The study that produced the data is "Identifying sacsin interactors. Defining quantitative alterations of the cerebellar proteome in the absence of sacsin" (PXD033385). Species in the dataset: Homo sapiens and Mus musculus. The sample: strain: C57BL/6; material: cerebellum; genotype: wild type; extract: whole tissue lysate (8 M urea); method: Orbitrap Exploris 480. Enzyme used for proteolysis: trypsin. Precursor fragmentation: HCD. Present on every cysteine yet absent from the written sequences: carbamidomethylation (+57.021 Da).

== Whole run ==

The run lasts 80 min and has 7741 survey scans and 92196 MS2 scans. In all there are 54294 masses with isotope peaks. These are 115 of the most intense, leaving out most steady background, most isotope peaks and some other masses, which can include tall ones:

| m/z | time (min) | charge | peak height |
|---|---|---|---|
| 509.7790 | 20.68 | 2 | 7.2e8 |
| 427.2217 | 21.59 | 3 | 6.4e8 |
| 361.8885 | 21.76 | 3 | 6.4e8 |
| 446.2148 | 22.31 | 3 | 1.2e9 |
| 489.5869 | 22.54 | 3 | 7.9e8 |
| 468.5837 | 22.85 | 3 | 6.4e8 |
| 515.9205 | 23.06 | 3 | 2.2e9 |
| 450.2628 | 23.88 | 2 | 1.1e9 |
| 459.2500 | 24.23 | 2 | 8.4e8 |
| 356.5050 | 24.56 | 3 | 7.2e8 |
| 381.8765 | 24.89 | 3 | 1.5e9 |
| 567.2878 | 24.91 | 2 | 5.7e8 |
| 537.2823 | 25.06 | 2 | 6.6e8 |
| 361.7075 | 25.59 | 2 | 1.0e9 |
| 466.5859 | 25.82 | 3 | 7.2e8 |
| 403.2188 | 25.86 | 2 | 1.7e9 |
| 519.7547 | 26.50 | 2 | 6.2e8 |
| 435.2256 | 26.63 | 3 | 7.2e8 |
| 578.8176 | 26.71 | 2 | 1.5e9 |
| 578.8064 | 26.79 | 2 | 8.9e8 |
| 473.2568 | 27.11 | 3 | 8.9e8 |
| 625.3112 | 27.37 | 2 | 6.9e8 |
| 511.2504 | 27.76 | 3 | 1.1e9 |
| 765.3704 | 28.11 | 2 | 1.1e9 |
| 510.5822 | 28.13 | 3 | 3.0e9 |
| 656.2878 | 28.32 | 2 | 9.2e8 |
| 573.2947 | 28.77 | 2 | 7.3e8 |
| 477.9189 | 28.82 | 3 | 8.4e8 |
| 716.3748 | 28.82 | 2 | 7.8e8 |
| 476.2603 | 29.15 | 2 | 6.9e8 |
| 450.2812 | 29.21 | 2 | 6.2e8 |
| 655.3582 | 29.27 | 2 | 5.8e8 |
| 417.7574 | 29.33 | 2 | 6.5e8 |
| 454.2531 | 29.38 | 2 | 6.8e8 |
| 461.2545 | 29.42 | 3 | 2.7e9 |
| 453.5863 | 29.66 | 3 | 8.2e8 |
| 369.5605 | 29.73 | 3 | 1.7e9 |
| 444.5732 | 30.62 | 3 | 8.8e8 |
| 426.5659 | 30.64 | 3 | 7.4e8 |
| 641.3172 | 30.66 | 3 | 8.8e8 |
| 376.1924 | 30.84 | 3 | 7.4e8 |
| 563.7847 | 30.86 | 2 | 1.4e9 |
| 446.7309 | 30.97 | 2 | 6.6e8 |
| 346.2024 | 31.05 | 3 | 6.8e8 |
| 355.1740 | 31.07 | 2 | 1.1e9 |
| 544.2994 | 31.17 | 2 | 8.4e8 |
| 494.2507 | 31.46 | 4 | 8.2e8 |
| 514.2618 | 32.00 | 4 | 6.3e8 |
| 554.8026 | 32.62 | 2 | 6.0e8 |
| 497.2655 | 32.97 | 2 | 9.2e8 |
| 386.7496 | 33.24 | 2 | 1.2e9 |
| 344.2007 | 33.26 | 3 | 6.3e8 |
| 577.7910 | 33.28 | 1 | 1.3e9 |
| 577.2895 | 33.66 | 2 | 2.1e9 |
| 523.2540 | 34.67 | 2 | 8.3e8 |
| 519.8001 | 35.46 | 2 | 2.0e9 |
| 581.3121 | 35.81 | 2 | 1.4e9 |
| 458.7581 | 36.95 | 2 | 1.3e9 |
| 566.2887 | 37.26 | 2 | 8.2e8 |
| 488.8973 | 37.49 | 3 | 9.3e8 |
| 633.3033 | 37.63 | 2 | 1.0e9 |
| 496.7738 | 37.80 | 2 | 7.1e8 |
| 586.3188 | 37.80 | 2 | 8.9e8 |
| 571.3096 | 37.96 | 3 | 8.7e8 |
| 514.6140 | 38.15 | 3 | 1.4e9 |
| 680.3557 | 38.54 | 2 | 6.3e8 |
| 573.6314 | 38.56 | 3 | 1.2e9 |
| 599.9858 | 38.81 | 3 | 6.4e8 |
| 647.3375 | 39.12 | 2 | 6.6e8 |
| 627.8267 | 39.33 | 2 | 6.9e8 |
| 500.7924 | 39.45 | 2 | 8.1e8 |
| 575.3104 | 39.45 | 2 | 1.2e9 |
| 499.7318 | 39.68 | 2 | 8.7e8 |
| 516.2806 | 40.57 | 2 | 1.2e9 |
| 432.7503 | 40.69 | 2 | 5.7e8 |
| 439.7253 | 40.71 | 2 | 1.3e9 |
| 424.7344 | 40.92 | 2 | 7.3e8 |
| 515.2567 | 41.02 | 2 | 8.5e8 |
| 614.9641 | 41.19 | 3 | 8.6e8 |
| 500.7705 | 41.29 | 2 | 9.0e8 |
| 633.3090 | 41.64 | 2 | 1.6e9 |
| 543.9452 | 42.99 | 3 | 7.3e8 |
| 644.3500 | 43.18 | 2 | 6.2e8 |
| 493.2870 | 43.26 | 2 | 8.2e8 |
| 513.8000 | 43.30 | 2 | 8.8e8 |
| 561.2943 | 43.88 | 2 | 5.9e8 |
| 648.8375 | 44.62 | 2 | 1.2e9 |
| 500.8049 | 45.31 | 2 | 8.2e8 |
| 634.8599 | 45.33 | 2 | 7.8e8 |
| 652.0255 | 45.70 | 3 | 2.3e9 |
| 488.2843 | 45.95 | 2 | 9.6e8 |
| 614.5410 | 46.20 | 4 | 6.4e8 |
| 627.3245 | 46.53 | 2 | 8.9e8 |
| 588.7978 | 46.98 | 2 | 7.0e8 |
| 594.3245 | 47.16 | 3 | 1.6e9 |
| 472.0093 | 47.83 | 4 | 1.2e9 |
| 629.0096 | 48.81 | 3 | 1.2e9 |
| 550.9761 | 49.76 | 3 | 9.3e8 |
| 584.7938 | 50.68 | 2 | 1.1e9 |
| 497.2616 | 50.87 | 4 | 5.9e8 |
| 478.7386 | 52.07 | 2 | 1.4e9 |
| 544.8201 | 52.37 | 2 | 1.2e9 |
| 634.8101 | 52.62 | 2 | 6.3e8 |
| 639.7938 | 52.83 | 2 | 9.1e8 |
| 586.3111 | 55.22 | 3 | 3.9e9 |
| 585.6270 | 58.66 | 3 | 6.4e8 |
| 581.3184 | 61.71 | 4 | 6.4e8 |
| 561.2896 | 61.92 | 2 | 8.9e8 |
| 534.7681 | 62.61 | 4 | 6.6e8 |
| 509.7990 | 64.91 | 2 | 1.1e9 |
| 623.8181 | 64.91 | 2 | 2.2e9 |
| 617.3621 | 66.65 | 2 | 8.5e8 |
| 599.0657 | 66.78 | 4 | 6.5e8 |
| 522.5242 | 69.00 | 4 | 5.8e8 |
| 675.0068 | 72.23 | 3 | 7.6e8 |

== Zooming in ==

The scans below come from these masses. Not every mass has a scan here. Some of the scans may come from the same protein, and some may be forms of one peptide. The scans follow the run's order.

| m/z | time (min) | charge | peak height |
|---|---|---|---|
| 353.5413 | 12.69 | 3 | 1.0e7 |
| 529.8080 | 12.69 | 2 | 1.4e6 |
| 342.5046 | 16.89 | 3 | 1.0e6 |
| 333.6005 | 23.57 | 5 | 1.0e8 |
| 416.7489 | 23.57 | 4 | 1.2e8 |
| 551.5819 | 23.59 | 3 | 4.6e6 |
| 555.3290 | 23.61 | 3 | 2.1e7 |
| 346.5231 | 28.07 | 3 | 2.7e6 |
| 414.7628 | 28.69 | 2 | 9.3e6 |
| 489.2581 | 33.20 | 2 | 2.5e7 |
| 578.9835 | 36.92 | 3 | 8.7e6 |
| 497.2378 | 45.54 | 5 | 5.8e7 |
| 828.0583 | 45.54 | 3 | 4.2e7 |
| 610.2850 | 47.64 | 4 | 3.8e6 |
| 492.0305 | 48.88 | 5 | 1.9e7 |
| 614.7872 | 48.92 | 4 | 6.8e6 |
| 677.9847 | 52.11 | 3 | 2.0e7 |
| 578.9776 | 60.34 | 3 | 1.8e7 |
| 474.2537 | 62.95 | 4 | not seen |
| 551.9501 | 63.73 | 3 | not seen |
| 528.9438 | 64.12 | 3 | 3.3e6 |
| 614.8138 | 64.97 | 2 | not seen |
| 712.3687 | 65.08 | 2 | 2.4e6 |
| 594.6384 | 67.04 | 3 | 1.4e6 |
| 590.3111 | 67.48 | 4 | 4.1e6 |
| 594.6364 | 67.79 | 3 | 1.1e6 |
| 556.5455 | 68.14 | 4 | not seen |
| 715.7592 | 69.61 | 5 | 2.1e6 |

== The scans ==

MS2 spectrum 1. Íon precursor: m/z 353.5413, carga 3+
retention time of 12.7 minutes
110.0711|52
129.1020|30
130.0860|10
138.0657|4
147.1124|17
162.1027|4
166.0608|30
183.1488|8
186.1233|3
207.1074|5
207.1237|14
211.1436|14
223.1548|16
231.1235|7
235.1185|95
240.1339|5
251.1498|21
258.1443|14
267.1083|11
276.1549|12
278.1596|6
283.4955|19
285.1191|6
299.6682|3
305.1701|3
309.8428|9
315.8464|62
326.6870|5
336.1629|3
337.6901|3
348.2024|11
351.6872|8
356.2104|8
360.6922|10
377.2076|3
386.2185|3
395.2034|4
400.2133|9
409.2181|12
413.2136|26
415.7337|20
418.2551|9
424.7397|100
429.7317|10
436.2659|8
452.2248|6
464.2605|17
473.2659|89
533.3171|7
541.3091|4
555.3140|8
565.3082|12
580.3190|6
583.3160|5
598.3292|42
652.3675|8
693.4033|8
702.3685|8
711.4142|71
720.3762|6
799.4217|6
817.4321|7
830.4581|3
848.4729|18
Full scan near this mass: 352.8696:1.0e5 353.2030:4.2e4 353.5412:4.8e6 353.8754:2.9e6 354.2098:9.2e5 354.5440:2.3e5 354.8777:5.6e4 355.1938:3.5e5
Peptide candidates:
* LPHLGKHEK	almost certain, 99%
From: Creatine kinase B-type (Ckb, Q04447)
Ion assignments: {"y7(2+)": 424.7397, "internal PH": 235.1185, "y8(2+)": 473.2659, "y6": 711.4142, "y8(3+)": 315.8464, "imm H": 110.0711, "y5": 598.3292, "y1-18": 129.1020, "y3": 413.2136, "internal HL": 251.1498, "y7-18(2+)": 415.7337, "y7(3+)": 283.4955, "y7": 848.4729, "y1": 147.1124, "y8-18(2+)": 464.2605, "internal HL-28": 223.1548, "y2-18": 258.1443, "internal PH-28": 207.1237, "b2": 211.1436, "y2": 276.1549, "internal HE": 267.1083, "b3": 348.2024, "y1-17": 130.0860, "y6(2+)": 356.2104, "y6-18": 693.4033, "internal HLGK": 436.2659, "a2": 183.1488, "internal PHLGK": 533.3171, "y5-18": 580.3190, "internal GKHE": 452.2248, "y3(2+)": 207.1074, "y4": 541.3091, "y3-18": 395.2034, "y5(2+)": 299.6682, "internal GK": 186.1233, "y7-18": 830.4581}

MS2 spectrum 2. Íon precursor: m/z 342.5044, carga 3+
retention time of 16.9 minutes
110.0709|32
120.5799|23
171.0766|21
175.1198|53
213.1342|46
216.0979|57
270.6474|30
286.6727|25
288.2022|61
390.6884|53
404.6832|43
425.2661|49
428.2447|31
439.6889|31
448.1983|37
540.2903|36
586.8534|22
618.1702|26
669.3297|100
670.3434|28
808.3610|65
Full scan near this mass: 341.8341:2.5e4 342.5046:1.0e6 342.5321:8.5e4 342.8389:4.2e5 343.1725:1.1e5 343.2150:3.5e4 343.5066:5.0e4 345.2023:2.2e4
Peptide candidates:
* INEEDHLR	almost certain, 99%
From: Creatine kinase B-type (Ckb, Q04447)
Ion assignments: {"y5": 669.3297, "y2": 288.2022, "y1": 175.1198, "y6-18(2+)": 390.6884, "y3(2+)": 213.1342, "y7-17(2+)": 448.1983, "y4": 540.2903, "imm H": 110.0709, "y4(2+)": 270.6474}

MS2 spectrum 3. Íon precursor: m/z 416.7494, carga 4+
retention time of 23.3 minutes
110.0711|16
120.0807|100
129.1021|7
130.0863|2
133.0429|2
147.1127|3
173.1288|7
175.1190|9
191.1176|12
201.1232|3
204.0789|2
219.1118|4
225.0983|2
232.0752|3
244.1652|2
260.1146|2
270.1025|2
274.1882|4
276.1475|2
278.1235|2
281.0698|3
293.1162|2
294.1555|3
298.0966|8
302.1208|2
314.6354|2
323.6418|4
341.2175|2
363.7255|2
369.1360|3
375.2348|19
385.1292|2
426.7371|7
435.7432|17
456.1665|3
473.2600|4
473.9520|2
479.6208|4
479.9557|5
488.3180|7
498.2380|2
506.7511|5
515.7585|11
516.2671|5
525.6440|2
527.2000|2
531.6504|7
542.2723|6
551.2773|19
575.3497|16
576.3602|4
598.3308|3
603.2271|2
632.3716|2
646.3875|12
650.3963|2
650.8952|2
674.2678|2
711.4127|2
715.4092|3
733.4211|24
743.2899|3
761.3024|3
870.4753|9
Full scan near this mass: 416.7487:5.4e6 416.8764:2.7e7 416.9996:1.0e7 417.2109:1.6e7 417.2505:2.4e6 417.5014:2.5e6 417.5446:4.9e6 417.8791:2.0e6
Relative to scan 1, the neutral mass is about 605.37 Da heavier. The peaks in common include scan 1's y1, y5 and y6.
Peptide candidates:
* AGVHIKLPHLGKHEK	highly likely, 90%
From: Creatine kinase B-type (Ckb, Q04447)
Ion assignments: {"imm H": 110.0711, "y14(3+)": 531.6504, "y1-18": 129.1021, "y12(3+) isotope": 479.9557, "y12(3+)": 479.6208, "y5": 598.3308, "y1": 147.1127, "y11(2+) isotope": 650.8952, "y6": 711.4127, "y11(2+)": 650.3963, "y1-17": 130.0863}
Probable second peptide in the scan: FACHSASLTVR (3+, m/z 416.88): y1 175.1190, b2 219.1118, y2 274.1882, y3 375.2348, y4 488.3180, y5 575.3497, y6 646.3875, b6 674.2678, y7 733.4211, b7 761.3024, y8 870.4753

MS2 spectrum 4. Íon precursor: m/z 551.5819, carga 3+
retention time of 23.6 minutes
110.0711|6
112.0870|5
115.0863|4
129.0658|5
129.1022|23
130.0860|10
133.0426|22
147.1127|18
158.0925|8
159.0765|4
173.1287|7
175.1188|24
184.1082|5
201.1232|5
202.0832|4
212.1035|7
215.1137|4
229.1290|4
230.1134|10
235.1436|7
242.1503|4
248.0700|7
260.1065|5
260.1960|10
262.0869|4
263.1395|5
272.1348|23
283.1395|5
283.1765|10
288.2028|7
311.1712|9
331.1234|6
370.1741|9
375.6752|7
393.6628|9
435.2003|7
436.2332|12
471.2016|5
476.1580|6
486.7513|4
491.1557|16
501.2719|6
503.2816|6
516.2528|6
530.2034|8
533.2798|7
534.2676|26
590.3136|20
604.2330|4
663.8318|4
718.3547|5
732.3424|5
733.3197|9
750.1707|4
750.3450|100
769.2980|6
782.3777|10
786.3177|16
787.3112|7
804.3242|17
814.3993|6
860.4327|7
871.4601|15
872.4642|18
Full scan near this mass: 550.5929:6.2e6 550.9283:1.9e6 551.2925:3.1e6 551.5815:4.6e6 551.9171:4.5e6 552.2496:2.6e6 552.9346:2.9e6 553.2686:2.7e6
Peptide candidates:
* AGTVCSGNGVCSNELK	almost certain, 99%
From: Disintegrin and metalloproteinase domain-containing protein 22 (Adam22, Q9R1V6)
Ion assignments: {"y6": 750.3450, "y1-18": 129.1022, "imm C(cam)": 133.0426, "y5": 590.3136, "y1": 147.1127, "b9": 804.3242, "internal CSNE": 491.1557, "b9-18": 786.3177, "y1-17": 130.0860, "y2": 260.1960, "b3": 230.1134, "y6-17": 733.3197, "b4-18": 311.1712, "y6(2+)": 375.6752, "b3-18": 212.1035, "y4": 503.2816, "internal SNE": 331.1234, "b5-18": 471.2016, "b2": 129.0658}

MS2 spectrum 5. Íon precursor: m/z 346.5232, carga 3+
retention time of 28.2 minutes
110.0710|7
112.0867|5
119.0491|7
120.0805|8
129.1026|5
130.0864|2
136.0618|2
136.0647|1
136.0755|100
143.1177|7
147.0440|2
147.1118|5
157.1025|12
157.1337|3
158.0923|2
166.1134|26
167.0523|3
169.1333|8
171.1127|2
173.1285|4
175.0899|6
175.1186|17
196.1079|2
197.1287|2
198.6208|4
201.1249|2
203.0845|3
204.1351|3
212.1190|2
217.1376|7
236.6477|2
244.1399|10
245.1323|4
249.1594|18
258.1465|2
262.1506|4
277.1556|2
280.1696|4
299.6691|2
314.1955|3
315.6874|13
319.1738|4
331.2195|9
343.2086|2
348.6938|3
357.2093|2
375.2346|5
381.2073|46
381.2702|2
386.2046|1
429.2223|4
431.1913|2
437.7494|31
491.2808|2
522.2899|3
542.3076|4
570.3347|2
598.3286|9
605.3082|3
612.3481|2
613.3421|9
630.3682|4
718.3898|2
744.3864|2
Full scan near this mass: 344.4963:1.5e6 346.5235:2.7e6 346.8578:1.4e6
Peptide candidates:
* YLMAIDRR	almost certain, 99%
From: N6-Methyl-AMP deaminase (Mapda, Q80SY6)
Ion assignments: {"imm Y": 136.0755, "y6(2+)": 381.2073, "y7(2+)": 437.7494, "y2(2+)": 166.1134, "a2": 249.1594, "y1": 175.1186, "y5(2+)": 315.6874, "y5-17": 613.3421, "y2": 331.2195, "internal LM-28": 217.1376, "internal MA-28": 175.0899, "imm R-17": 112.0867, "internal LM": 245.1323, "y4-17": 542.3076, "y3-17": 429.2223, "y4(2+)": 280.1696, "y5": 630.3682, "internal MA": 203.0845, "y2-17": 314.1955, "b2": 277.1556, "y6-17": 744.3864, "y1-17": 158.0923}

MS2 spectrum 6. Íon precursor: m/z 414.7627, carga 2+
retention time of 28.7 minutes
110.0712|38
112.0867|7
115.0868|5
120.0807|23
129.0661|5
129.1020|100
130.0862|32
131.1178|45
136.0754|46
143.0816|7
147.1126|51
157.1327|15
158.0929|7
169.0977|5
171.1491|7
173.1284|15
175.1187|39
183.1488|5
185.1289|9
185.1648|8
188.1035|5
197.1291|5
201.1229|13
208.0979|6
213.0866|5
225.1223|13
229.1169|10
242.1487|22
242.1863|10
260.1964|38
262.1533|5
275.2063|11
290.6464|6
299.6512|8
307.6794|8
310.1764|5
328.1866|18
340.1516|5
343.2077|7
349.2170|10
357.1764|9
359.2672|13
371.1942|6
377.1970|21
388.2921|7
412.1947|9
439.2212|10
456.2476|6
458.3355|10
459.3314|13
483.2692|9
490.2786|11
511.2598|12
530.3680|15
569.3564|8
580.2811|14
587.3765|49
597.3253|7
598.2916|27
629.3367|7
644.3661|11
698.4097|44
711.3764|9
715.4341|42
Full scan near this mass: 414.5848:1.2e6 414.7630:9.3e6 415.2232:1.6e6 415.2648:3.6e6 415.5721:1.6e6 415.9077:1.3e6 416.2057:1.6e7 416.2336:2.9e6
Peptide candidates:
* LQEVVLK	highly likely, 95%
From: Apoptosis-inducing factor 3 (Aifm3, Q3TY86)
Ion assignments: {"y1-18": 129.1020, "y1": 147.1126, "y5": 587.3765, "y6-17": 698.4097, "y6": 715.4341, "y2": 260.1964, "y1-17": 130.0862, "b2": 242.1487, "internal EVV": 328.1866, "b2-17": 225.1223, "y3": 359.2672, "y6-18(2+)": 349.2170, "y4": 458.3355, "y2-18": 242.1863, "internal QEV": 357.1764, "y5-18": 569.3564, "internal QEVV": 456.2476, "b3": 371.1942, "internal EVV-18": 310.1764}

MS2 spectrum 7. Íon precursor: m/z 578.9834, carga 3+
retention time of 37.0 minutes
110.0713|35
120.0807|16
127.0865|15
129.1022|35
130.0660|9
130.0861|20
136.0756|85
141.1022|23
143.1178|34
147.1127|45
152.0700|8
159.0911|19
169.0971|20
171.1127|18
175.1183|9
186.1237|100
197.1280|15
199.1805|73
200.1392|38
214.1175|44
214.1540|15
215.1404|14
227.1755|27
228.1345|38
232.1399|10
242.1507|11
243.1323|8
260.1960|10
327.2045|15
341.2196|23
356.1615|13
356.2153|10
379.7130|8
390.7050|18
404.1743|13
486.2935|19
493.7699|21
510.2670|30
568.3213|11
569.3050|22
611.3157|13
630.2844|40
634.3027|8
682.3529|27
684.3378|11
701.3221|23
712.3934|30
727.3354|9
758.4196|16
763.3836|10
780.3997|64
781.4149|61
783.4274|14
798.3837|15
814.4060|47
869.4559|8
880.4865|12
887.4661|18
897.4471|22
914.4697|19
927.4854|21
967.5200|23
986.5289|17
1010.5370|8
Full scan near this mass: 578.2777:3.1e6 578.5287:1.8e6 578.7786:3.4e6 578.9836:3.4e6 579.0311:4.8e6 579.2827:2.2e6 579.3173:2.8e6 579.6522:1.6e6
Peptide candidates:
* IIEINGQSVVATPHEK	almost certain, 99%
From: Amyloid-beta A4 precursor protein-binding family A member 1 (Apba1, B2RUJ5)
Ion assignments: {"a2": 199.1805, "y7": 781.4149, "y1": 147.1127, "y1-18": 129.1022, "imm H": 110.0713, "y4": 510.2670, "b2": 227.1755, "y6": 682.3529, "y9": 967.5200, "y1-17": 130.0861, "y5": 611.3157, "y8": 880.4865, "b3": 356.2153, "y2-17(2+)": 130.0660}
Probable second peptide in the scan: NLILAPGEDGR (2+, m/z 577.81): y1 175.1183, b2 228.1345, y2 232.1399, b3 341.2196, y6 630.2844, y7 701.3221, y8 814.4060, y9 927.4854

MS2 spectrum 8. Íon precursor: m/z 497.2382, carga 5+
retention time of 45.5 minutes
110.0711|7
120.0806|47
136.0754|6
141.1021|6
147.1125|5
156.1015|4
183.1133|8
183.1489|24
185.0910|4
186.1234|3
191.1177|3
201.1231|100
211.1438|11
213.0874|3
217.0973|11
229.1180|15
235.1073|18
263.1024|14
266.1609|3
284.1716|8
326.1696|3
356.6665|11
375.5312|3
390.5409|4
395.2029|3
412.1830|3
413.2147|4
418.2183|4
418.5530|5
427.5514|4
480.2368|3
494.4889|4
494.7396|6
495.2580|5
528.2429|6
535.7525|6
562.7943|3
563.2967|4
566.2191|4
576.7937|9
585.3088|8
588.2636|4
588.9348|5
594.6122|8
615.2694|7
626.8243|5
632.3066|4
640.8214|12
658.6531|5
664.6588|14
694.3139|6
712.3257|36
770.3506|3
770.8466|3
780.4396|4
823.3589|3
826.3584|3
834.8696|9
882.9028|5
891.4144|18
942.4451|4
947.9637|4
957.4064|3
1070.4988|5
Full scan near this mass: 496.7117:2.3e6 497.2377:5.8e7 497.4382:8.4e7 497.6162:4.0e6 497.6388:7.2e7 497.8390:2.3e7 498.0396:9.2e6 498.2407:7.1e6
Peptide candidates:
* DLFDPIIEERHGGYQPSDEHK	almost certain, 99%
From: Creatine kinase B-type (Ckb, Q04447)
Ion assignments: {"a2": 201.1231, "imm F": 120.0806, "y6": 712.3257, "internal PI-28": 183.1489, "y15(2+)": 891.4144, "internal FD-28": 235.1073, "b2": 229.1180, "y17(3+)": 664.6588, "internal FD": 263.1024, "y6(2+)": 356.6665, "internal PI": 211.1438, "y14(2+)": 834.8696, "y15(3+)": 594.6122, "y2": 284.1716, "imm H": 110.0711, "y5": 615.2694, "y6-18": 694.3139, "y4": 528.2429, "imm Y": 136.0754, "y15-17(2+)": 882.9028, "y1": 147.1125, "y16(2+)": 947.9637, "b5": 588.2636, "y3": 413.2147, "internal PSDEH": 566.2191, "internal PS": 185.0910, "y16(3+)": 632.3066, "y2-18": 266.1609, "y14-17(2+)": 826.3584, "y13(2+) isotope": 770.8466, "y3-18": 395.2029, "y7-17(2+)": 412.1830, "internal DP": 213.0874, "internal DPI": 326.1696, "y7-17": 823.3589, "y13(2+)": 770.3506}

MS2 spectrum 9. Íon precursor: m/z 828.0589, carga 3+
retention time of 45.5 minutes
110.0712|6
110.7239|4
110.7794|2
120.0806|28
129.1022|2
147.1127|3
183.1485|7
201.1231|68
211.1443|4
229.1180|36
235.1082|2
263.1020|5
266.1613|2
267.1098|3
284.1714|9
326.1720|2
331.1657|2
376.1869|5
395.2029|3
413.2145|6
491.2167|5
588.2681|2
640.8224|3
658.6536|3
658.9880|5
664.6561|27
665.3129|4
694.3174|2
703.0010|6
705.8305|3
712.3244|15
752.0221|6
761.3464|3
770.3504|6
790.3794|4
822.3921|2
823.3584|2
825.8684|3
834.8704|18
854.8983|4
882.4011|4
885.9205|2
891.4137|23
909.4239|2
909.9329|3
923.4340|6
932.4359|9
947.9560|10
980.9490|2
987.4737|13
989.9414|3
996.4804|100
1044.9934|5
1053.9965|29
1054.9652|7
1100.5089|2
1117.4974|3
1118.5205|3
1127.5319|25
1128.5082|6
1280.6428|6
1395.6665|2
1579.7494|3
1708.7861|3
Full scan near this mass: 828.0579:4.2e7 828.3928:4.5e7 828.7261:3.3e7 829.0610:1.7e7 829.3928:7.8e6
Same neutral mass as scan 8, in a different charge state and at about the same time. The peaks in common include scan 8's y1, y2, y3, y6, y13(2+), y14(2+), y15(2+) and y16(2+).
Peptide candidates:
* DLFDPIIEERHGGYQPSDEHK	almost certain, 99%
From: Creatine kinase B-type (Ckb, Q04447)
Ion assignments: {"y17(2+)": 996.4804, "a2": 201.1231, "b2": 229.1180, "y18(2+)": 1053.9965, "imm F": 120.0806, "y19(2+)": 1127.5319, "y15(2+)": 891.4137, "y14(2+)": 834.8704, "y6": 712.3244, "y17-18(2+)": 987.4737, "y16(2+)": 947.9560, "y2": 284.1714, "internal PI-28": 183.1485, "imm H": 110.0712, "y19(3+)": 752.0221, "y18(3+)": 703.0010, "y3": 413.2145, "y13(2+)": 770.3504, "b4": 491.2167, "y18-18(2+)": 1044.9934, "internal FD": 263.1020, "b3": 376.1869, "internal PI": 211.1443, "y15-18(2+)": 882.4011, "y3-18": 395.2029, "y14-18(2+)": 825.8684, "y12(2+)": 705.8305, "y19-18(2+)": 1118.5205, "y1": 147.1127, "y10": 1117.4974, "y13-18(2+)": 761.3464, "internal EH": 267.1098, "internal DPI": 326.1720, "parent-17(3+)": 822.3921, "y7-17": 823.3584, "y2-18": 266.1613, "y1-18": 129.1022, "b5": 588.2681, "internal FD-28": 235.1082, "y6-18": 694.3174, "b15(2+)": 885.9205}

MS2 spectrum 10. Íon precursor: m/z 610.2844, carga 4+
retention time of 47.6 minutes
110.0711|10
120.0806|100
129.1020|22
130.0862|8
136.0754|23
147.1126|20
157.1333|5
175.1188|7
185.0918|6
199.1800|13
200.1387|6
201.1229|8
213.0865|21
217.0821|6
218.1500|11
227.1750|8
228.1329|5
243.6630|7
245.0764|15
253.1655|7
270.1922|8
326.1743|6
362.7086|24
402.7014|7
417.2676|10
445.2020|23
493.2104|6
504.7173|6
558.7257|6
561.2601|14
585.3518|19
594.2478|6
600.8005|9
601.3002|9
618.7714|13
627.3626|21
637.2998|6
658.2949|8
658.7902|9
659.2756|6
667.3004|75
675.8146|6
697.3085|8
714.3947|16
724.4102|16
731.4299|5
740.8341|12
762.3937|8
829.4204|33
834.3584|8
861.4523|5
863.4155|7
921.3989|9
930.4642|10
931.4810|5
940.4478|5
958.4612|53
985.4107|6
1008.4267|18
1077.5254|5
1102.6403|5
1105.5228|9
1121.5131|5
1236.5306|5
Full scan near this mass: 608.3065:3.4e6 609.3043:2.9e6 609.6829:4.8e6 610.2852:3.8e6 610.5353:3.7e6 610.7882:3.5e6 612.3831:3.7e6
Peptide candidates:
* LRFPAEDEFPDLSSHN(-17.03)NHMAK	less likely, 35%
* LRFPAEDEFPDLSSHNN(-17.03)HMAK	less likely, 35%
The peaks do not settle the modification site.
From: Creatine kinase B-type (Ckb, Q04447), if the peptide is right
Ion assignments, assuming the first: {"imm F": 120.0806, "y12(2+)": 667.3004, "b8": 958.4612, "b7": 829.4204, "y12(3+)": 445.2020, "y1-18": 129.1020, "internal PD": 213.0865, "y1": 147.1126, "b5": 585.3518, "y9": 1008.4267, "b6": 714.3947, "internal ED": 245.0764, "y10(2+)": 561.2601, "y11(2+)": 618.7714, "y13(2+)": 740.8341, "y2": 218.1500, "imm H": 110.0711, "a8": 930.4642, "y12-17(2+)": 658.7902, "y8": 921.3989, "b9": 1105.5228, "y2-17": 201.1229, "y12-18(2+)": 658.2949, "y1-17": 130.0862, "y6": 697.3085, "y7": 834.3584, "b2": 270.1922, "b2-17": 253.1655, "internal PD-28": 185.0918, "internal ED-28": 217.0821, "y2-18": 200.1387, "y9(2+)": 504.7173, "y10": 1121.5131, "y11": 1236.5306, "b8-18": 940.4478}

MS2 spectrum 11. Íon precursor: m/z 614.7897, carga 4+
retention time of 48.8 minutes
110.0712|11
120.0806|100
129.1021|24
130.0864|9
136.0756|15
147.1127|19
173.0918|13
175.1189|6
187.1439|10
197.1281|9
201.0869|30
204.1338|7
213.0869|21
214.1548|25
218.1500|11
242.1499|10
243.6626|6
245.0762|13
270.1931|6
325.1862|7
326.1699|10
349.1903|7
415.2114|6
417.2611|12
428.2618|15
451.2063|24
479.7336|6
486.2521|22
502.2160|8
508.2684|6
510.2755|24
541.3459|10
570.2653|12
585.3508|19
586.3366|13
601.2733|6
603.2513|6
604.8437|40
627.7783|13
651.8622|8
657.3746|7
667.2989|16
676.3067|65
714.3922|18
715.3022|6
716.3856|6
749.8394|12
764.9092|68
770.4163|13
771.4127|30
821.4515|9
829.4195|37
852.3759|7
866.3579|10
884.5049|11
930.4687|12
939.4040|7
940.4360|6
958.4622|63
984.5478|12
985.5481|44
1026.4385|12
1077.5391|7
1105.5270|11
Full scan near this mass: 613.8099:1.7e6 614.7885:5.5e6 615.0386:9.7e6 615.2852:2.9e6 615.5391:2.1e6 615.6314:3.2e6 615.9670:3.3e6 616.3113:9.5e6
Peptide candidates:
* LRFPAEDEFPDLSSHNN(+0.98)HMAK	highly likely, 90%
* LRFPAEDEFPDLSSHN(+0.98)NHMAK	less likely, 5%
The peaks do not settle the modification site.
From: Creatine kinase B-type (Ckb, Q04447)
Ion assignments, assuming the first: {"imm F": 120.0806, "y12(2+)": 676.3067, "b8": 958.4622, "b7": 829.4195, "internal AE": 201.0869, "y1-18": 129.1021, "y12(3+)": 451.2063, "y4": 486.2521, "internal PD": 213.0869, "y1": 147.1127, "b5": 585.3508, "b6": 714.3922, "y12-18(2+)": 667.2989, "internal AE-28": 173.0918, "internal ED": 245.0762, "y11(2+)": 627.7783, "b3": 417.2611, "y9": 1026.4385, "y10(2+)": 570.2653, "a8": 930.4687, "y13(2+)": 749.8394, "imm H": 110.0712, "b9": 1105.5270, "y2": 218.1500, "internal PDL": 326.1699, "y1-17": 130.0864, "y7": 852.3759, "y3": 349.1903, "a9": 1077.5391, "y8": 939.4040, "b2": 270.1931, "b8(2+)": 479.7336, "b7(2+)": 415.2114, "y5": 601.2733}

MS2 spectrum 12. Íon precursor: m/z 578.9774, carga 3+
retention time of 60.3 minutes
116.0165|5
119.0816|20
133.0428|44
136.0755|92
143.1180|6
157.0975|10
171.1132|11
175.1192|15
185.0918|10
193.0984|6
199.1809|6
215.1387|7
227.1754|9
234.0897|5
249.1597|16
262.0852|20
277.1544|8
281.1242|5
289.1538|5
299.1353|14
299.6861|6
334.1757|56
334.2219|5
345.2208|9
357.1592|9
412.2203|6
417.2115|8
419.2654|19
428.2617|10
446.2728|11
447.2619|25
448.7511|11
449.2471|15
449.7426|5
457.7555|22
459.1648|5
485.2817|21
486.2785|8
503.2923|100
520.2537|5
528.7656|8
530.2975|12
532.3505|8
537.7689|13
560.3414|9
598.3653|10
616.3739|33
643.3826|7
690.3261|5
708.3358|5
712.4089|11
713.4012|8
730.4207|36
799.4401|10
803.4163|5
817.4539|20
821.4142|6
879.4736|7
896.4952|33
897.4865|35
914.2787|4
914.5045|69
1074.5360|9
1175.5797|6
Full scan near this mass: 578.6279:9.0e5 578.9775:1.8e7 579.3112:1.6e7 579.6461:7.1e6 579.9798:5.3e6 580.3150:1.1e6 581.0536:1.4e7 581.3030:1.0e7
Peptide candidates:
* LGYILTCPSNLGTGLR	almost certain, 99%
From: Creatine kinase B-type (Ckb, Q04447) (or a close relative)
Ion assignments: {"y5": 503.2923, "imm Y": 136.0755, "y9": 914.5045, "b3": 334.1757, "imm C(cam)": 133.0428, "y7": 730.4207, "y9-17": 897.4865, "y9-18": 896.4952, "y6": 616.3739, "b4": 447.2619, "y9(2+)": 457.7555, "y5-18": 485.2817, "internal TC": 262.0852, "y8": 817.4539, "a4": 419.2654, "internal YI-28": 249.1597, "y9-17(2+)": 449.2471, "y1": 175.1192, "internal PSN": 299.1353, "y10(2+)": 537.7689, "y7-18": 712.4089, "b2": 171.1132, "y9-18(2+)": 448.7511, "y4": 446.2728, "y4-18": 428.2617, "y6-18": 598.3653, "internal PS": 185.0918, "y8-18": 799.4401, "internal PS-28": 157.0975, "b5": 560.3414, "y10": 1074.5360, "y3": 345.2208, "internal IL": 227.1754, "a5": 532.3505, "y7-17": 713.4012, "internal YI": 277.1544, "y10-18(2+)": 528.7656, "b6-18": 643.3826, "internal LT": 215.1387, "a2": 143.1180, "internal IL-28": 199.1809, "b7": 821.4142, "y6-18(2+)": 299.6861, "internal PSNL": 412.2203, "y11": 1175.5797, "internal TC-28": 234.0897, "internal CPSN": 459.1648, "internal PSN-18": 281.1242, "b7-18": 803.4163}

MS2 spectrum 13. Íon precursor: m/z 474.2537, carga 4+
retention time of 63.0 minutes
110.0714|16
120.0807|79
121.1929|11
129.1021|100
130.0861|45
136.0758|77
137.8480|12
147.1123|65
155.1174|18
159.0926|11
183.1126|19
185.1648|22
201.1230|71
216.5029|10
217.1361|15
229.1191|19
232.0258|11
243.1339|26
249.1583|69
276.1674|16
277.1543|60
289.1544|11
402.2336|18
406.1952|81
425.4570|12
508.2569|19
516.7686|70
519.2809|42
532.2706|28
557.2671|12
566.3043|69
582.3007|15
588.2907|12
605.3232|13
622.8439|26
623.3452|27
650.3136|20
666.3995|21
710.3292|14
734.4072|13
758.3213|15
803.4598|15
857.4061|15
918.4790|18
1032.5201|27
Peptide candidates:
* YIELMIVNDHLMFKK	almost certain, 99%
From: Disintegrin and metalloproteinase domain-containing protein 22 (Adam22, Q9R1V6)
Ion assignments: {"y1-18": 129.1021, "b3": 406.1952, "imm F": 120.0807, "imm Y": 136.0758, "y8(2+)": 516.7686, "a2": 249.1583, "y9(2+)": 566.3043, "y1": 147.1123, "b2": 277.1543, "y1-17": 130.0861, "b4": 519.2809, "y8": 1032.5201, "y10(2+) isotope": 623.3452, "internal IE": 243.1339, "y10(2+)": 622.8439, "y5": 666.3995, "b5": 650.3136, "y8-17(2+)": 508.2569, "y6(2+)": 402.2336, "y7": 918.4790, "imm H": 110.0714, "y6": 803.4598}

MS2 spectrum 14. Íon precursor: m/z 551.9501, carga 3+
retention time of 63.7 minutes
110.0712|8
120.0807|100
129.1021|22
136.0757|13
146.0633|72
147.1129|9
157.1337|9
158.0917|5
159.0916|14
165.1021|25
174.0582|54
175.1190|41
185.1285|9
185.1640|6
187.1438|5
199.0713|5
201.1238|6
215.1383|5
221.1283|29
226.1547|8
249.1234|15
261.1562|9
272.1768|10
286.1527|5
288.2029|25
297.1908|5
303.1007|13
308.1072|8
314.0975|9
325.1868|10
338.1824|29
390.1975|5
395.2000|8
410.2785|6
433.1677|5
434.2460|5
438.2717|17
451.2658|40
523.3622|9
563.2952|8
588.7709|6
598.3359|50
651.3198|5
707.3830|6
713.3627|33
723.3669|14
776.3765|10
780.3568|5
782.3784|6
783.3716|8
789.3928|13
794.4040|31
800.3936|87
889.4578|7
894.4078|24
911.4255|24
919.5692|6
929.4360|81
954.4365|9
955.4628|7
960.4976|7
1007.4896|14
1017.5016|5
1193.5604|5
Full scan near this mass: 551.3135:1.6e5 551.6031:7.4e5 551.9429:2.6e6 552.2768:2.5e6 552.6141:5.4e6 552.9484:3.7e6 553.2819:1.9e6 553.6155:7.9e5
Peptide candidates:
* TFLVWINEED(-18.01)HLR	about even, 45%
* TFLVWINEE(-18.01)DHLR	less likely, 35%
* TFLVWINE(-18.01)EDHLR	less likely, 10%
The peaks do not settle the modification site.
From: Creatine kinase B-type (Ckb, Q04447)
Ion assignments, assuming the first: {"imm F": 120.0807, "y1": 175.1190, "a2": 221.1283, "y2": 288.2029, "y7": 894.4078, "b2": 249.1234, "imm W": 159.0916, "y8": 1007.4896, "imm H": 110.0712, "y9-17(2+)": 588.7709, "y9": 1193.5604, "y6": 780.3568, "y1-17": 158.0917, "y5": 651.3198}

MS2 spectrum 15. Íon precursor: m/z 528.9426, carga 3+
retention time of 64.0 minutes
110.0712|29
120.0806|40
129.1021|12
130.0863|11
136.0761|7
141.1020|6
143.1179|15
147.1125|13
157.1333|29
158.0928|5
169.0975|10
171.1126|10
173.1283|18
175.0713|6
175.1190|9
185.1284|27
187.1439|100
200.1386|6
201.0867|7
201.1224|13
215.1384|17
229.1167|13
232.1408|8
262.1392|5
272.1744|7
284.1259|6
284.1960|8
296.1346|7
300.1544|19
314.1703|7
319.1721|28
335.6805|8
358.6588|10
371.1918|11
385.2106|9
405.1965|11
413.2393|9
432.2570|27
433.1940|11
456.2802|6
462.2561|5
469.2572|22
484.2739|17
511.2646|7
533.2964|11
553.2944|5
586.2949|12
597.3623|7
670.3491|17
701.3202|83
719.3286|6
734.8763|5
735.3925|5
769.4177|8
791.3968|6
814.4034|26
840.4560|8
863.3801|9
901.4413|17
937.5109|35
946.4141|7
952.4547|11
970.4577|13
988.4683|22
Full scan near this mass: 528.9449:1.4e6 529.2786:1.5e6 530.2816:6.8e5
Peptide candidates:
* LAVEALSSLDGD(-18.01)LSGR	highly likely, 85%
From: Creatine kinase B-type (Ckb, Q04447)
Ion assignments: {"y7": 701.3202, "a2": 157.1333, "y3": 319.1721, "b2": 185.1284, "y4": 432.2570, "y8": 814.4034, "y10": 988.4683, "internal AVE": 300.1544, "b5": 484.2739, "y9": 901.4413, "y10-18": 970.4577, "y6": 586.2949, "internal AVEA": 371.1918, "y1": 175.1190, "b4": 413.2393, "b3": 284.1960, "y2": 232.1408, "b6": 597.3623, "internal EAL": 314.1703, "y5-18": 511.2646, "a5": 456.2802, "y1-17": 158.0928}

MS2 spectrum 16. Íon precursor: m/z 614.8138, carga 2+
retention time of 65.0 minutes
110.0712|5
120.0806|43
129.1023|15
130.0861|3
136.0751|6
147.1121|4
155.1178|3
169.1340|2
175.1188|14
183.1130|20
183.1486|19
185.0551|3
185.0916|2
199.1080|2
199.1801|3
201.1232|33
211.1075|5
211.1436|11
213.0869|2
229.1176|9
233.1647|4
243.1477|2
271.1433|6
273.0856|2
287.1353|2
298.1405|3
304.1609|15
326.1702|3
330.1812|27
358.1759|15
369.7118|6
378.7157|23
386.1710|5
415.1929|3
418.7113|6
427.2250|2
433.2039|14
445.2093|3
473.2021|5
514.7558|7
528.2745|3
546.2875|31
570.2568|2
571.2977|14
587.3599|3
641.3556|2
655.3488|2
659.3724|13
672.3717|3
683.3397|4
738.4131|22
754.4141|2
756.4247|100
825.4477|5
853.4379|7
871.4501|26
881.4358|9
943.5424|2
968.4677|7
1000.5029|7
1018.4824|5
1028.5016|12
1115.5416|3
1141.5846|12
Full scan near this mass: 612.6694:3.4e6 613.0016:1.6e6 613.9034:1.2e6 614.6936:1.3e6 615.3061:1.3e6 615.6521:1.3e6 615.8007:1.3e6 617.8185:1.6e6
Peptide candidates:
* DLFD(-18.01)PIIEER	about even, 40%
* D(-18.01)LFDPIIEER	less likely, 30%
The peaks do not settle the modification site.
From: Creatine kinase B-type (Ckb, Q04447), if the peptide is right
Ion assignments, assuming the first: {"y6": 756.4247, "imm F": 120.0806, "a2": 201.1232, "y4": 546.2875, "y6(2+)": 378.7157, "y6-18": 738.4131, "internal PI-28": 183.1486, "y2": 304.1609, "b3-18": 358.1759, "y3": 433.2039, "y1": 175.1188, "y5": 659.3724, "internal PI": 211.1436, "b2": 229.1176, "y8": 1000.5029, "y7": 853.4379, "y7-17(2+)": 418.7113, "y6-18(2+)": 369.7118, "b2-18": 211.1075, "b4": 473.2021, "b6": 683.3397, "y3-18": 415.1929, "a4": 445.2093, "y4-18": 528.2745, "b5": 570.2568, "y7(2+)": 427.2250, "y2-17": 287.1353, "y5-18": 641.3556, "a6": 655.3488}

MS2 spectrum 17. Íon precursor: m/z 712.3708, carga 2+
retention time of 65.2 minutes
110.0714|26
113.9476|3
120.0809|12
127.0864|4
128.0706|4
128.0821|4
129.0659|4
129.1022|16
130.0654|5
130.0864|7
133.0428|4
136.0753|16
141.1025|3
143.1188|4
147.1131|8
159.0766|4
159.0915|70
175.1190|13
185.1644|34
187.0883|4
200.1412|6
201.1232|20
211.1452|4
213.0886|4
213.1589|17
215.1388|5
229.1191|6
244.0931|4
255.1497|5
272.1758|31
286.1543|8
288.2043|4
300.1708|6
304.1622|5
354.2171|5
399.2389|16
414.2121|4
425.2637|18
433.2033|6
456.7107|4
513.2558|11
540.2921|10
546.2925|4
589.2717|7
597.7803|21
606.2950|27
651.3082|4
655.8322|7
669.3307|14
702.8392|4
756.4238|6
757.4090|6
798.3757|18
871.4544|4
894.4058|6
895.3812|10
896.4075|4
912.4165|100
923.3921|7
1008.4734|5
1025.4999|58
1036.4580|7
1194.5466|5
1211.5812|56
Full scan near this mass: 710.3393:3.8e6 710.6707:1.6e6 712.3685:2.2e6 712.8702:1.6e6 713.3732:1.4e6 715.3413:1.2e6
Relative to scan 2, the neutral mass is about 398.24 Da heavier. The peaks in common include that scan's y1, y2, y4 and y5.
Peptide candidates:
* LVWINEEDHLR	almost certain, 99%
From: Creatine kinase B-type (Ckb, Q04447)
Ion assignments: {"y7": 912.4165, "imm W": 159.0915, "y8": 1025.4999, "y9": 1211.5812, "a2": 185.1644, "internal WI-28": 272.1758, "y9(2+)": 606.2950, "imm H": 110.0714, "y9-17(2+)": 597.7803, "y6": 798.3757, "y3": 425.2637, "b2": 213.1589, "b3": 399.2389, "y5": 669.3307, "y1": 175.1190, "y8(2+)": 513.2558, "y4": 540.2921, "y7-17": 895.3812, "internal VW": 286.1543, "y10(2+)": 655.8322, "internal WI": 300.1708, "y7-18": 894.4058, "y9-17": 1194.5466, "y8-17": 1008.4734, "y7(2+)": 456.7107, "y2": 288.2043, "internal NE": 244.0931, "internal WIN": 414.2121}

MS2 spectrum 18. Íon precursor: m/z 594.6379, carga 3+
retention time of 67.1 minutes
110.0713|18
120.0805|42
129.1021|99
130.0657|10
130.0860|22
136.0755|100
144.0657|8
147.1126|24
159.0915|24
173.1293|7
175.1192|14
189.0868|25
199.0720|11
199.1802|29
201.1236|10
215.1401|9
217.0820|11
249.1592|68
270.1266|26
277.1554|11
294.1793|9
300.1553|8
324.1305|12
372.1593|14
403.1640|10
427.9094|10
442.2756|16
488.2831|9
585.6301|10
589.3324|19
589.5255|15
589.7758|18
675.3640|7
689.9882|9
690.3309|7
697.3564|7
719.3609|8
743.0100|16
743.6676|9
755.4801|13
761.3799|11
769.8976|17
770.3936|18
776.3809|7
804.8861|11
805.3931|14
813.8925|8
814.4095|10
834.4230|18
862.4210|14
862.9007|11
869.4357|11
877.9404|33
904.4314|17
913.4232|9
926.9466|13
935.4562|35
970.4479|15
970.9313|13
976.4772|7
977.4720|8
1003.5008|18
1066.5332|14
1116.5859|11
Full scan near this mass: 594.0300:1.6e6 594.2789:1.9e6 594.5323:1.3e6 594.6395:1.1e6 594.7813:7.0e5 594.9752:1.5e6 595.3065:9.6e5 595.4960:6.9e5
Peptide candidates:
* YIELM(+15.99)IVNDHLMFK	almost certain, 99%
From: Disintegrin and metalloproteinase domain-containing protein 22 (Adam22, Q9R1V6)
Ion assignments: {"imm Y": 136.0755, "y1-18": 129.1021, "a2": 249.1592, "imm F": 120.0805, "y1": 147.1126, "y1-17": 130.0860, "y8": 1003.5008, "imm H": 110.0713, "y7": 904.4314, "y9": 1116.5859, "b2": 277.1554, "y2": 294.1793, "y5": 675.3640}

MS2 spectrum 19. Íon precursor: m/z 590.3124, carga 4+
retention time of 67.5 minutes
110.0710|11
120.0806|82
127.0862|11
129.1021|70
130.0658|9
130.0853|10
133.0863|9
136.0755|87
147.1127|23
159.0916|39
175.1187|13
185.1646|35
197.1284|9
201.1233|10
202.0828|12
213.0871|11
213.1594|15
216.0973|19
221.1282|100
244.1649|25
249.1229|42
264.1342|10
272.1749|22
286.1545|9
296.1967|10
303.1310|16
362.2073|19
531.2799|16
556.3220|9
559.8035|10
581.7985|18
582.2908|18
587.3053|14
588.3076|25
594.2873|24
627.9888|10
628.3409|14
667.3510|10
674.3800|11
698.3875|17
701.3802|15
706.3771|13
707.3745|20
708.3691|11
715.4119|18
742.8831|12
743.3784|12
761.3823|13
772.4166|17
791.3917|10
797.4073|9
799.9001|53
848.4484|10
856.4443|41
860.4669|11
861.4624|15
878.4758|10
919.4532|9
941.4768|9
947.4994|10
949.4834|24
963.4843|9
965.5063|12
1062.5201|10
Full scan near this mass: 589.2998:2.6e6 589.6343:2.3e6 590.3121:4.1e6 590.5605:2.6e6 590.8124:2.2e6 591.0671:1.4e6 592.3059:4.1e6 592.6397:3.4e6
Peptide candidates:
* TFLVWINEEDHLRVISMQK	highly likely, 90%
From: Creatine kinase B-type (Ckb, Q04447)
Ion assignments: {"a2": 221.1282, "imm F": 120.0806, "y1-18": 129.1021, "y13(2+)": 799.9001, "b2": 249.1229, "y14(2+)": 856.4443, "imm W": 159.0916, "y15(2+)": 949.4834, "y1": 147.1127, "b3": 362.2073, "y12(2+) isotope": 743.3784, "y12(2+)": 742.8831, "imm H": 110.0710, "y1-17": 130.0853, "y13-17(2+)": 791.3917, "y9(2+)": 556.3220}

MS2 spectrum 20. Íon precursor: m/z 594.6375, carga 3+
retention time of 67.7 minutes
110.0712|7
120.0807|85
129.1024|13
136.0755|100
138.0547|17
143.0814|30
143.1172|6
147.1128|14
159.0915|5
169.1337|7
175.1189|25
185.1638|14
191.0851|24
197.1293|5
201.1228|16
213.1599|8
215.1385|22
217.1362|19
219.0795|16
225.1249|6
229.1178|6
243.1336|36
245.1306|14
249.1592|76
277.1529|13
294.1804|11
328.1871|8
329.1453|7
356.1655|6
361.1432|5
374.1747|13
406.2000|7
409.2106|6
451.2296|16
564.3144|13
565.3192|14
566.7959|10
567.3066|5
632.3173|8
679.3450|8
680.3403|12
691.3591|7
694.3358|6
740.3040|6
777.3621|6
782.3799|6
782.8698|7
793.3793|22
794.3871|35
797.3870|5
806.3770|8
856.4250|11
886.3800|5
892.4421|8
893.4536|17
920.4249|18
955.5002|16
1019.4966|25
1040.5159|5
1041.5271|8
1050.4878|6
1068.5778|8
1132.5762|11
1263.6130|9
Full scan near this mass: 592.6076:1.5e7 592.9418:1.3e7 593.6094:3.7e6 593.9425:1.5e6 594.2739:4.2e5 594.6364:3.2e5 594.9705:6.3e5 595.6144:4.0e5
Same precursor as scan 18. A modification may sit on another residue here, which would move the fragments between the two sites. Recurring here: that scan's b2, y1 and y2.
Peptide candidates:
* YIELMIVNDHLM(+15.99)FK	almost certain, 99%
From: Disintegrin and metalloproteinase domain-containing protein 22 (Adam22, Q9R1V6)
Ion assignments: {"imm Y": 136.0755, "imm F": 120.0807, "a2": 249.1592, "internal IE": 243.1336, "y8": 1019.4966, "internal IE-28": 215.1385, "internal LM-28": 217.1362, "y7": 920.4249, "y8-64": 955.5002, "internal IV-28": 185.1638, "y1": 147.1128, "internal LM": 245.1306, "b2": 277.1529, "internal ELM": 374.1747, "y1-18": 129.1024, "y11-17(2+)": 680.3403, "y2": 294.1804, "y7-64": 856.4250, "y9": 1132.5762, "y9(2+)": 566.7959, "y10": 1263.6130, "y10(2+)": 632.3173, "y6": 806.3770, "internal IV": 213.1599, "y9-64": 1068.5778, "imm H": 110.0712, "y5": 691.3591, "b3": 406.2000, "internal VND": 329.1453, "internal ELM-18": 356.1655, "internal IE-18": 225.1249}

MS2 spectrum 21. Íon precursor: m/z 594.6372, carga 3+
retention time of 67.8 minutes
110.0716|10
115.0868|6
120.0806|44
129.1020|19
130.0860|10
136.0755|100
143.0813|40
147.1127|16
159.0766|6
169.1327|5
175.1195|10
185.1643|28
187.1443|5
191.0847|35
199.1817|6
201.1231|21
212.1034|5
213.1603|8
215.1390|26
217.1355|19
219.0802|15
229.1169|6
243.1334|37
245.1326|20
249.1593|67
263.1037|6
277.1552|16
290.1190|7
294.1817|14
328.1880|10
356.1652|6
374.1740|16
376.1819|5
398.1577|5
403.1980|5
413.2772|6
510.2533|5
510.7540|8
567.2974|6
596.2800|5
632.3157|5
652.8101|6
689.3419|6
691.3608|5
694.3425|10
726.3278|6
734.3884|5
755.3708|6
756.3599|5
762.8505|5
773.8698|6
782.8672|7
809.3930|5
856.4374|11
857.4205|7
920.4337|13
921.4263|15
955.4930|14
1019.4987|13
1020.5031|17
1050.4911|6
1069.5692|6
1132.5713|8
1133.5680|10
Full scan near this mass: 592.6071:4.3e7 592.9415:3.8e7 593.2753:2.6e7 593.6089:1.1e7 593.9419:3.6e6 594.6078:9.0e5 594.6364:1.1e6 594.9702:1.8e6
The same precursor as scan 20 and at about the same time. Recurring here: scan 20's b2, y1, y2, y5, y7, y8 and y10(2+).
Peptide candidates:
* YIELMIVNDHLM(+15.99)FK	almost certain, 99%
From: Disintegrin and metalloproteinase domain-containing protein 22 (Adam22, Q9R1V6)
Ion assignments: {"imm Y": 136.0755, "a2": 249.1593, "imm F": 120.0806, "y1-18": 129.1020, "b2": 277.1552, "y1": 147.1127, "internal ELM": 374.1740, "y2": 294.1817, "y7": 920.4337, "y8": 1019.4987, "y7-64": 856.4374, "imm H": 110.0716, "y1-17": 130.0860, "internal ELM-18": 356.1652, "y5": 691.3608, "y8(2+)": 510.2533, "b13-18(2+)": 809.3930, "y10(2+)": 632.3157}

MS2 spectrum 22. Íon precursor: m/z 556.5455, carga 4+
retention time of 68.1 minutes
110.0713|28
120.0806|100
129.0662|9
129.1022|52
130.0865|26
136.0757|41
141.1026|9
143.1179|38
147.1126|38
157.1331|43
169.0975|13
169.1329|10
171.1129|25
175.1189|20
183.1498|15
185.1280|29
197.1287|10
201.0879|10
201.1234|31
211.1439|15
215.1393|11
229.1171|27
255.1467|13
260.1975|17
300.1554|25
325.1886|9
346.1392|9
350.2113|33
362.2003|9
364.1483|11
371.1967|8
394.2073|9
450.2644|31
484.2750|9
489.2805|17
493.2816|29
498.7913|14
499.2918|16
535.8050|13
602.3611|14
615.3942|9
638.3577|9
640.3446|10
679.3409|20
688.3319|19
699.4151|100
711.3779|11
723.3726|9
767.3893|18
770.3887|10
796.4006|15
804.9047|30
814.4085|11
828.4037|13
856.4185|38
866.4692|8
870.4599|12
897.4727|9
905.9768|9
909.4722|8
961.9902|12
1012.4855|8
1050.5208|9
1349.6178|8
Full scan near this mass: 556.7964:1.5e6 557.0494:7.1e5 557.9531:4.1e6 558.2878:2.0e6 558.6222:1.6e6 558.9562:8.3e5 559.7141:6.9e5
Peptide candidates:
* LAVEALSS(-18.01)LDGDLSGRYYALK	less likely, 35%
From: Creatine kinase B-type (Ckb, Q04447), if the peptide is right
Ion assignments: {"y1-18": 129.1022, "a2": 157.1331, "imm Y": 136.0757, "y1": 147.1126, "y15-18(2+)": 804.9047, "b2": 185.1280, "y1-17": 130.0865, "internal AVE": 300.1554, "y12(2+)": 679.3409, "y2": 260.1975, "y9(2+)": 535.8050, "y16(2+)": 870.4599, "y18-17(2+)": 961.9902, "y5-17": 640.3446, "y14(2+)": 770.3887, "y17(2+)": 905.9768, "y17-17(2+)": 897.4727, "b5": 484.2750}

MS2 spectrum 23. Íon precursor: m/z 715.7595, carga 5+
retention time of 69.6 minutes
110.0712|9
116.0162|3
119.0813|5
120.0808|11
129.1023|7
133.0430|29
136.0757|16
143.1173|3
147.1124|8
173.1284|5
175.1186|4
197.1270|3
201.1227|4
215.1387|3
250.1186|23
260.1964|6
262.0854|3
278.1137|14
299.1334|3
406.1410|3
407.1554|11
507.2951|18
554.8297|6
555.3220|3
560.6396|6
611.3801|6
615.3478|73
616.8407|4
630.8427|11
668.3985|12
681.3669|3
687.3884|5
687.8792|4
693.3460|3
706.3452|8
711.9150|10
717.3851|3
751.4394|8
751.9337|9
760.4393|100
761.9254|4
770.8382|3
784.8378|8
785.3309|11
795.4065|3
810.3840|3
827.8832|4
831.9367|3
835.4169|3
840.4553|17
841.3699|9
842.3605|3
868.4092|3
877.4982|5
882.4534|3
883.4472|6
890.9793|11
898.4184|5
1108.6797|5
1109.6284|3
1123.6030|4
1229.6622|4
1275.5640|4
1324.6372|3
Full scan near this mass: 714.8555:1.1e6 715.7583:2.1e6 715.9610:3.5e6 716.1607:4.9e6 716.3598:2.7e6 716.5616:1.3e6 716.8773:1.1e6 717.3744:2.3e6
Peptide candidates:
* NYEFM(+15.99)WNPHLGYILTCPSNLGTGLRAGVHIK	highly likely, 90%
From: Creatine kinase B-type (Ckb, Q04447)
Ion assignments: {"y15(2+)": 760.4393, "imm C(cam)": 133.0430, "a2": 250.1186, "y15(3+)": 507.2951, "y16(2+)": 840.4553, "imm Y": 136.0757, "b2": 278.1137, "y13(2+)": 668.3985, "y17(2+)": 890.9793, "imm F": 120.0808, "b3": 407.1554, "y14(2+)": 711.9150, "y15-17(2+)": 751.9337, "imm H": 110.0712, "b13(2+)": 841.3699, "y15-18(2+)": 751.4394, "b12(2+)": 784.8378, "y1": 147.1124, "y1-18": 129.1023, "y2": 260.1964, "y11(2+)": 554.8297, "y12(2+)": 611.3801, "y16(3+)": 560.6396, "y16-17(2+)": 831.9367, "internal TC": 262.0854, "internal PSN": 299.1334, "internal LT": 215.1387, "internal LT-18": 197.1270, "y17-17(2+)": 882.4534}

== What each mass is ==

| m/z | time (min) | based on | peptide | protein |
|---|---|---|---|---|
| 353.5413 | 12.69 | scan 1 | LPHLGKHEK | Ckb |
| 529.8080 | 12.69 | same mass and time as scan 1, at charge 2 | LPHLGKHEK | Ckb |
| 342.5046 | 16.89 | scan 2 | INEEDHLR | Ckb |
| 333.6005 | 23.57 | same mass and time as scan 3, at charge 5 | AGVHIKLPHLGKHEK | Ckb |
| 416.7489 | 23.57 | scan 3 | AGVHIKLPHLGKHEK | Ckb |
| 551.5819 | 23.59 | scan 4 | AGTVCSGNGVCSNELK | Adam22 |
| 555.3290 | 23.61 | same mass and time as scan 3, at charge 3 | AGVHIKLPHLGKHEK | Ckb |
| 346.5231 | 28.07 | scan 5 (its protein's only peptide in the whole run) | YLMAIDRR | Mapda (rests on one peptide) |
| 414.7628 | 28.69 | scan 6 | LQEVVLK | Aifm3 |
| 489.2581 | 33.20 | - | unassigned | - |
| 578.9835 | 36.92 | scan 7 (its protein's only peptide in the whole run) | IIEINGQSVVATPHEK | Apba1 (rests on one peptide) |
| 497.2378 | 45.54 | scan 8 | DLFDPIIEERHGGYQPSDEHK | Ckb |
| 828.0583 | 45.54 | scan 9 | DLFDPIIEERHGGYQPSDEHK | Ckb |
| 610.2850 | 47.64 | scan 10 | LRFPAEDEFPDLSSHN(-17.03)NHMAK (only a guess) | Ckb, if the peptide is right |
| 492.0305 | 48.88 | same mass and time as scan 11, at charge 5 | LRFPAEDEFPDLSSHNN(+0.98)HMAK (site uncertain) | Ckb |
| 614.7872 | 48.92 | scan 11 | LRFPAEDEFPDLSSHNN(+0.98)HMAK (site uncertain) | Ckb |
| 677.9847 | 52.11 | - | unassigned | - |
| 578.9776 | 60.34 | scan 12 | LGYILTCPSNLGTGLR | Ckb (or a close relative) |
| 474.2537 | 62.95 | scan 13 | YIELMIVNDHLMFKK | Adam22 |
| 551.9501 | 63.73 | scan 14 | TFLVWINEED(-18.01)HLR (site uncertain) | Ckb |
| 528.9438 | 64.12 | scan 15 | LAVEALSSLDGD(-18.01)LSGR | Ckb |
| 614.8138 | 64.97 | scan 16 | DLFD(-18.01)PIIEER (only a guess) | Ckb, if the peptide is right |
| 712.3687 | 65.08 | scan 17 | LVWINEEDHLR | Ckb |
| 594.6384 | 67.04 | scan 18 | YIELM(+15.99)IVNDHLMFK | Adam22 |
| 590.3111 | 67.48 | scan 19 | TFLVWINEEDHLRVISMQK | Ckb |
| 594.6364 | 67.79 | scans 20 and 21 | YIELMIVNDHLM(+15.99)FK | Adam22 |
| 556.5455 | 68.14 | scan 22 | LAVEALSS(-18.01)LDGDLSGRYYALK (only a guess) | Ckb, if the peptide is right |
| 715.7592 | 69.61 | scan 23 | NYEFM(+15.99)WNPHLGYILTCPSNLGTGLRAGVHIK | Ckb |

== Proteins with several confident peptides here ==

- Scans 1, 2, 3, 8, 9, 11, 12, 14, 15, 17, 19 and 23: 11 peptides of Creatine kinase B-type (Ckb, Q04447). These scans cover residues 12-32, 87-107, 157-172, 224-242 and 268-307 of its 381 residues. 1 of the peptides could also come from a close relative. Scans 10, 16 and 22 may belong here too.
- Scans 4, 13, 18, 20 and 21: 3 peptides of Disintegrin and metalloproteinase domain-containing protein 22 (Adam22, Q9R1V6). These scans cover residues 238-252 and 682-697 of its 904 residues.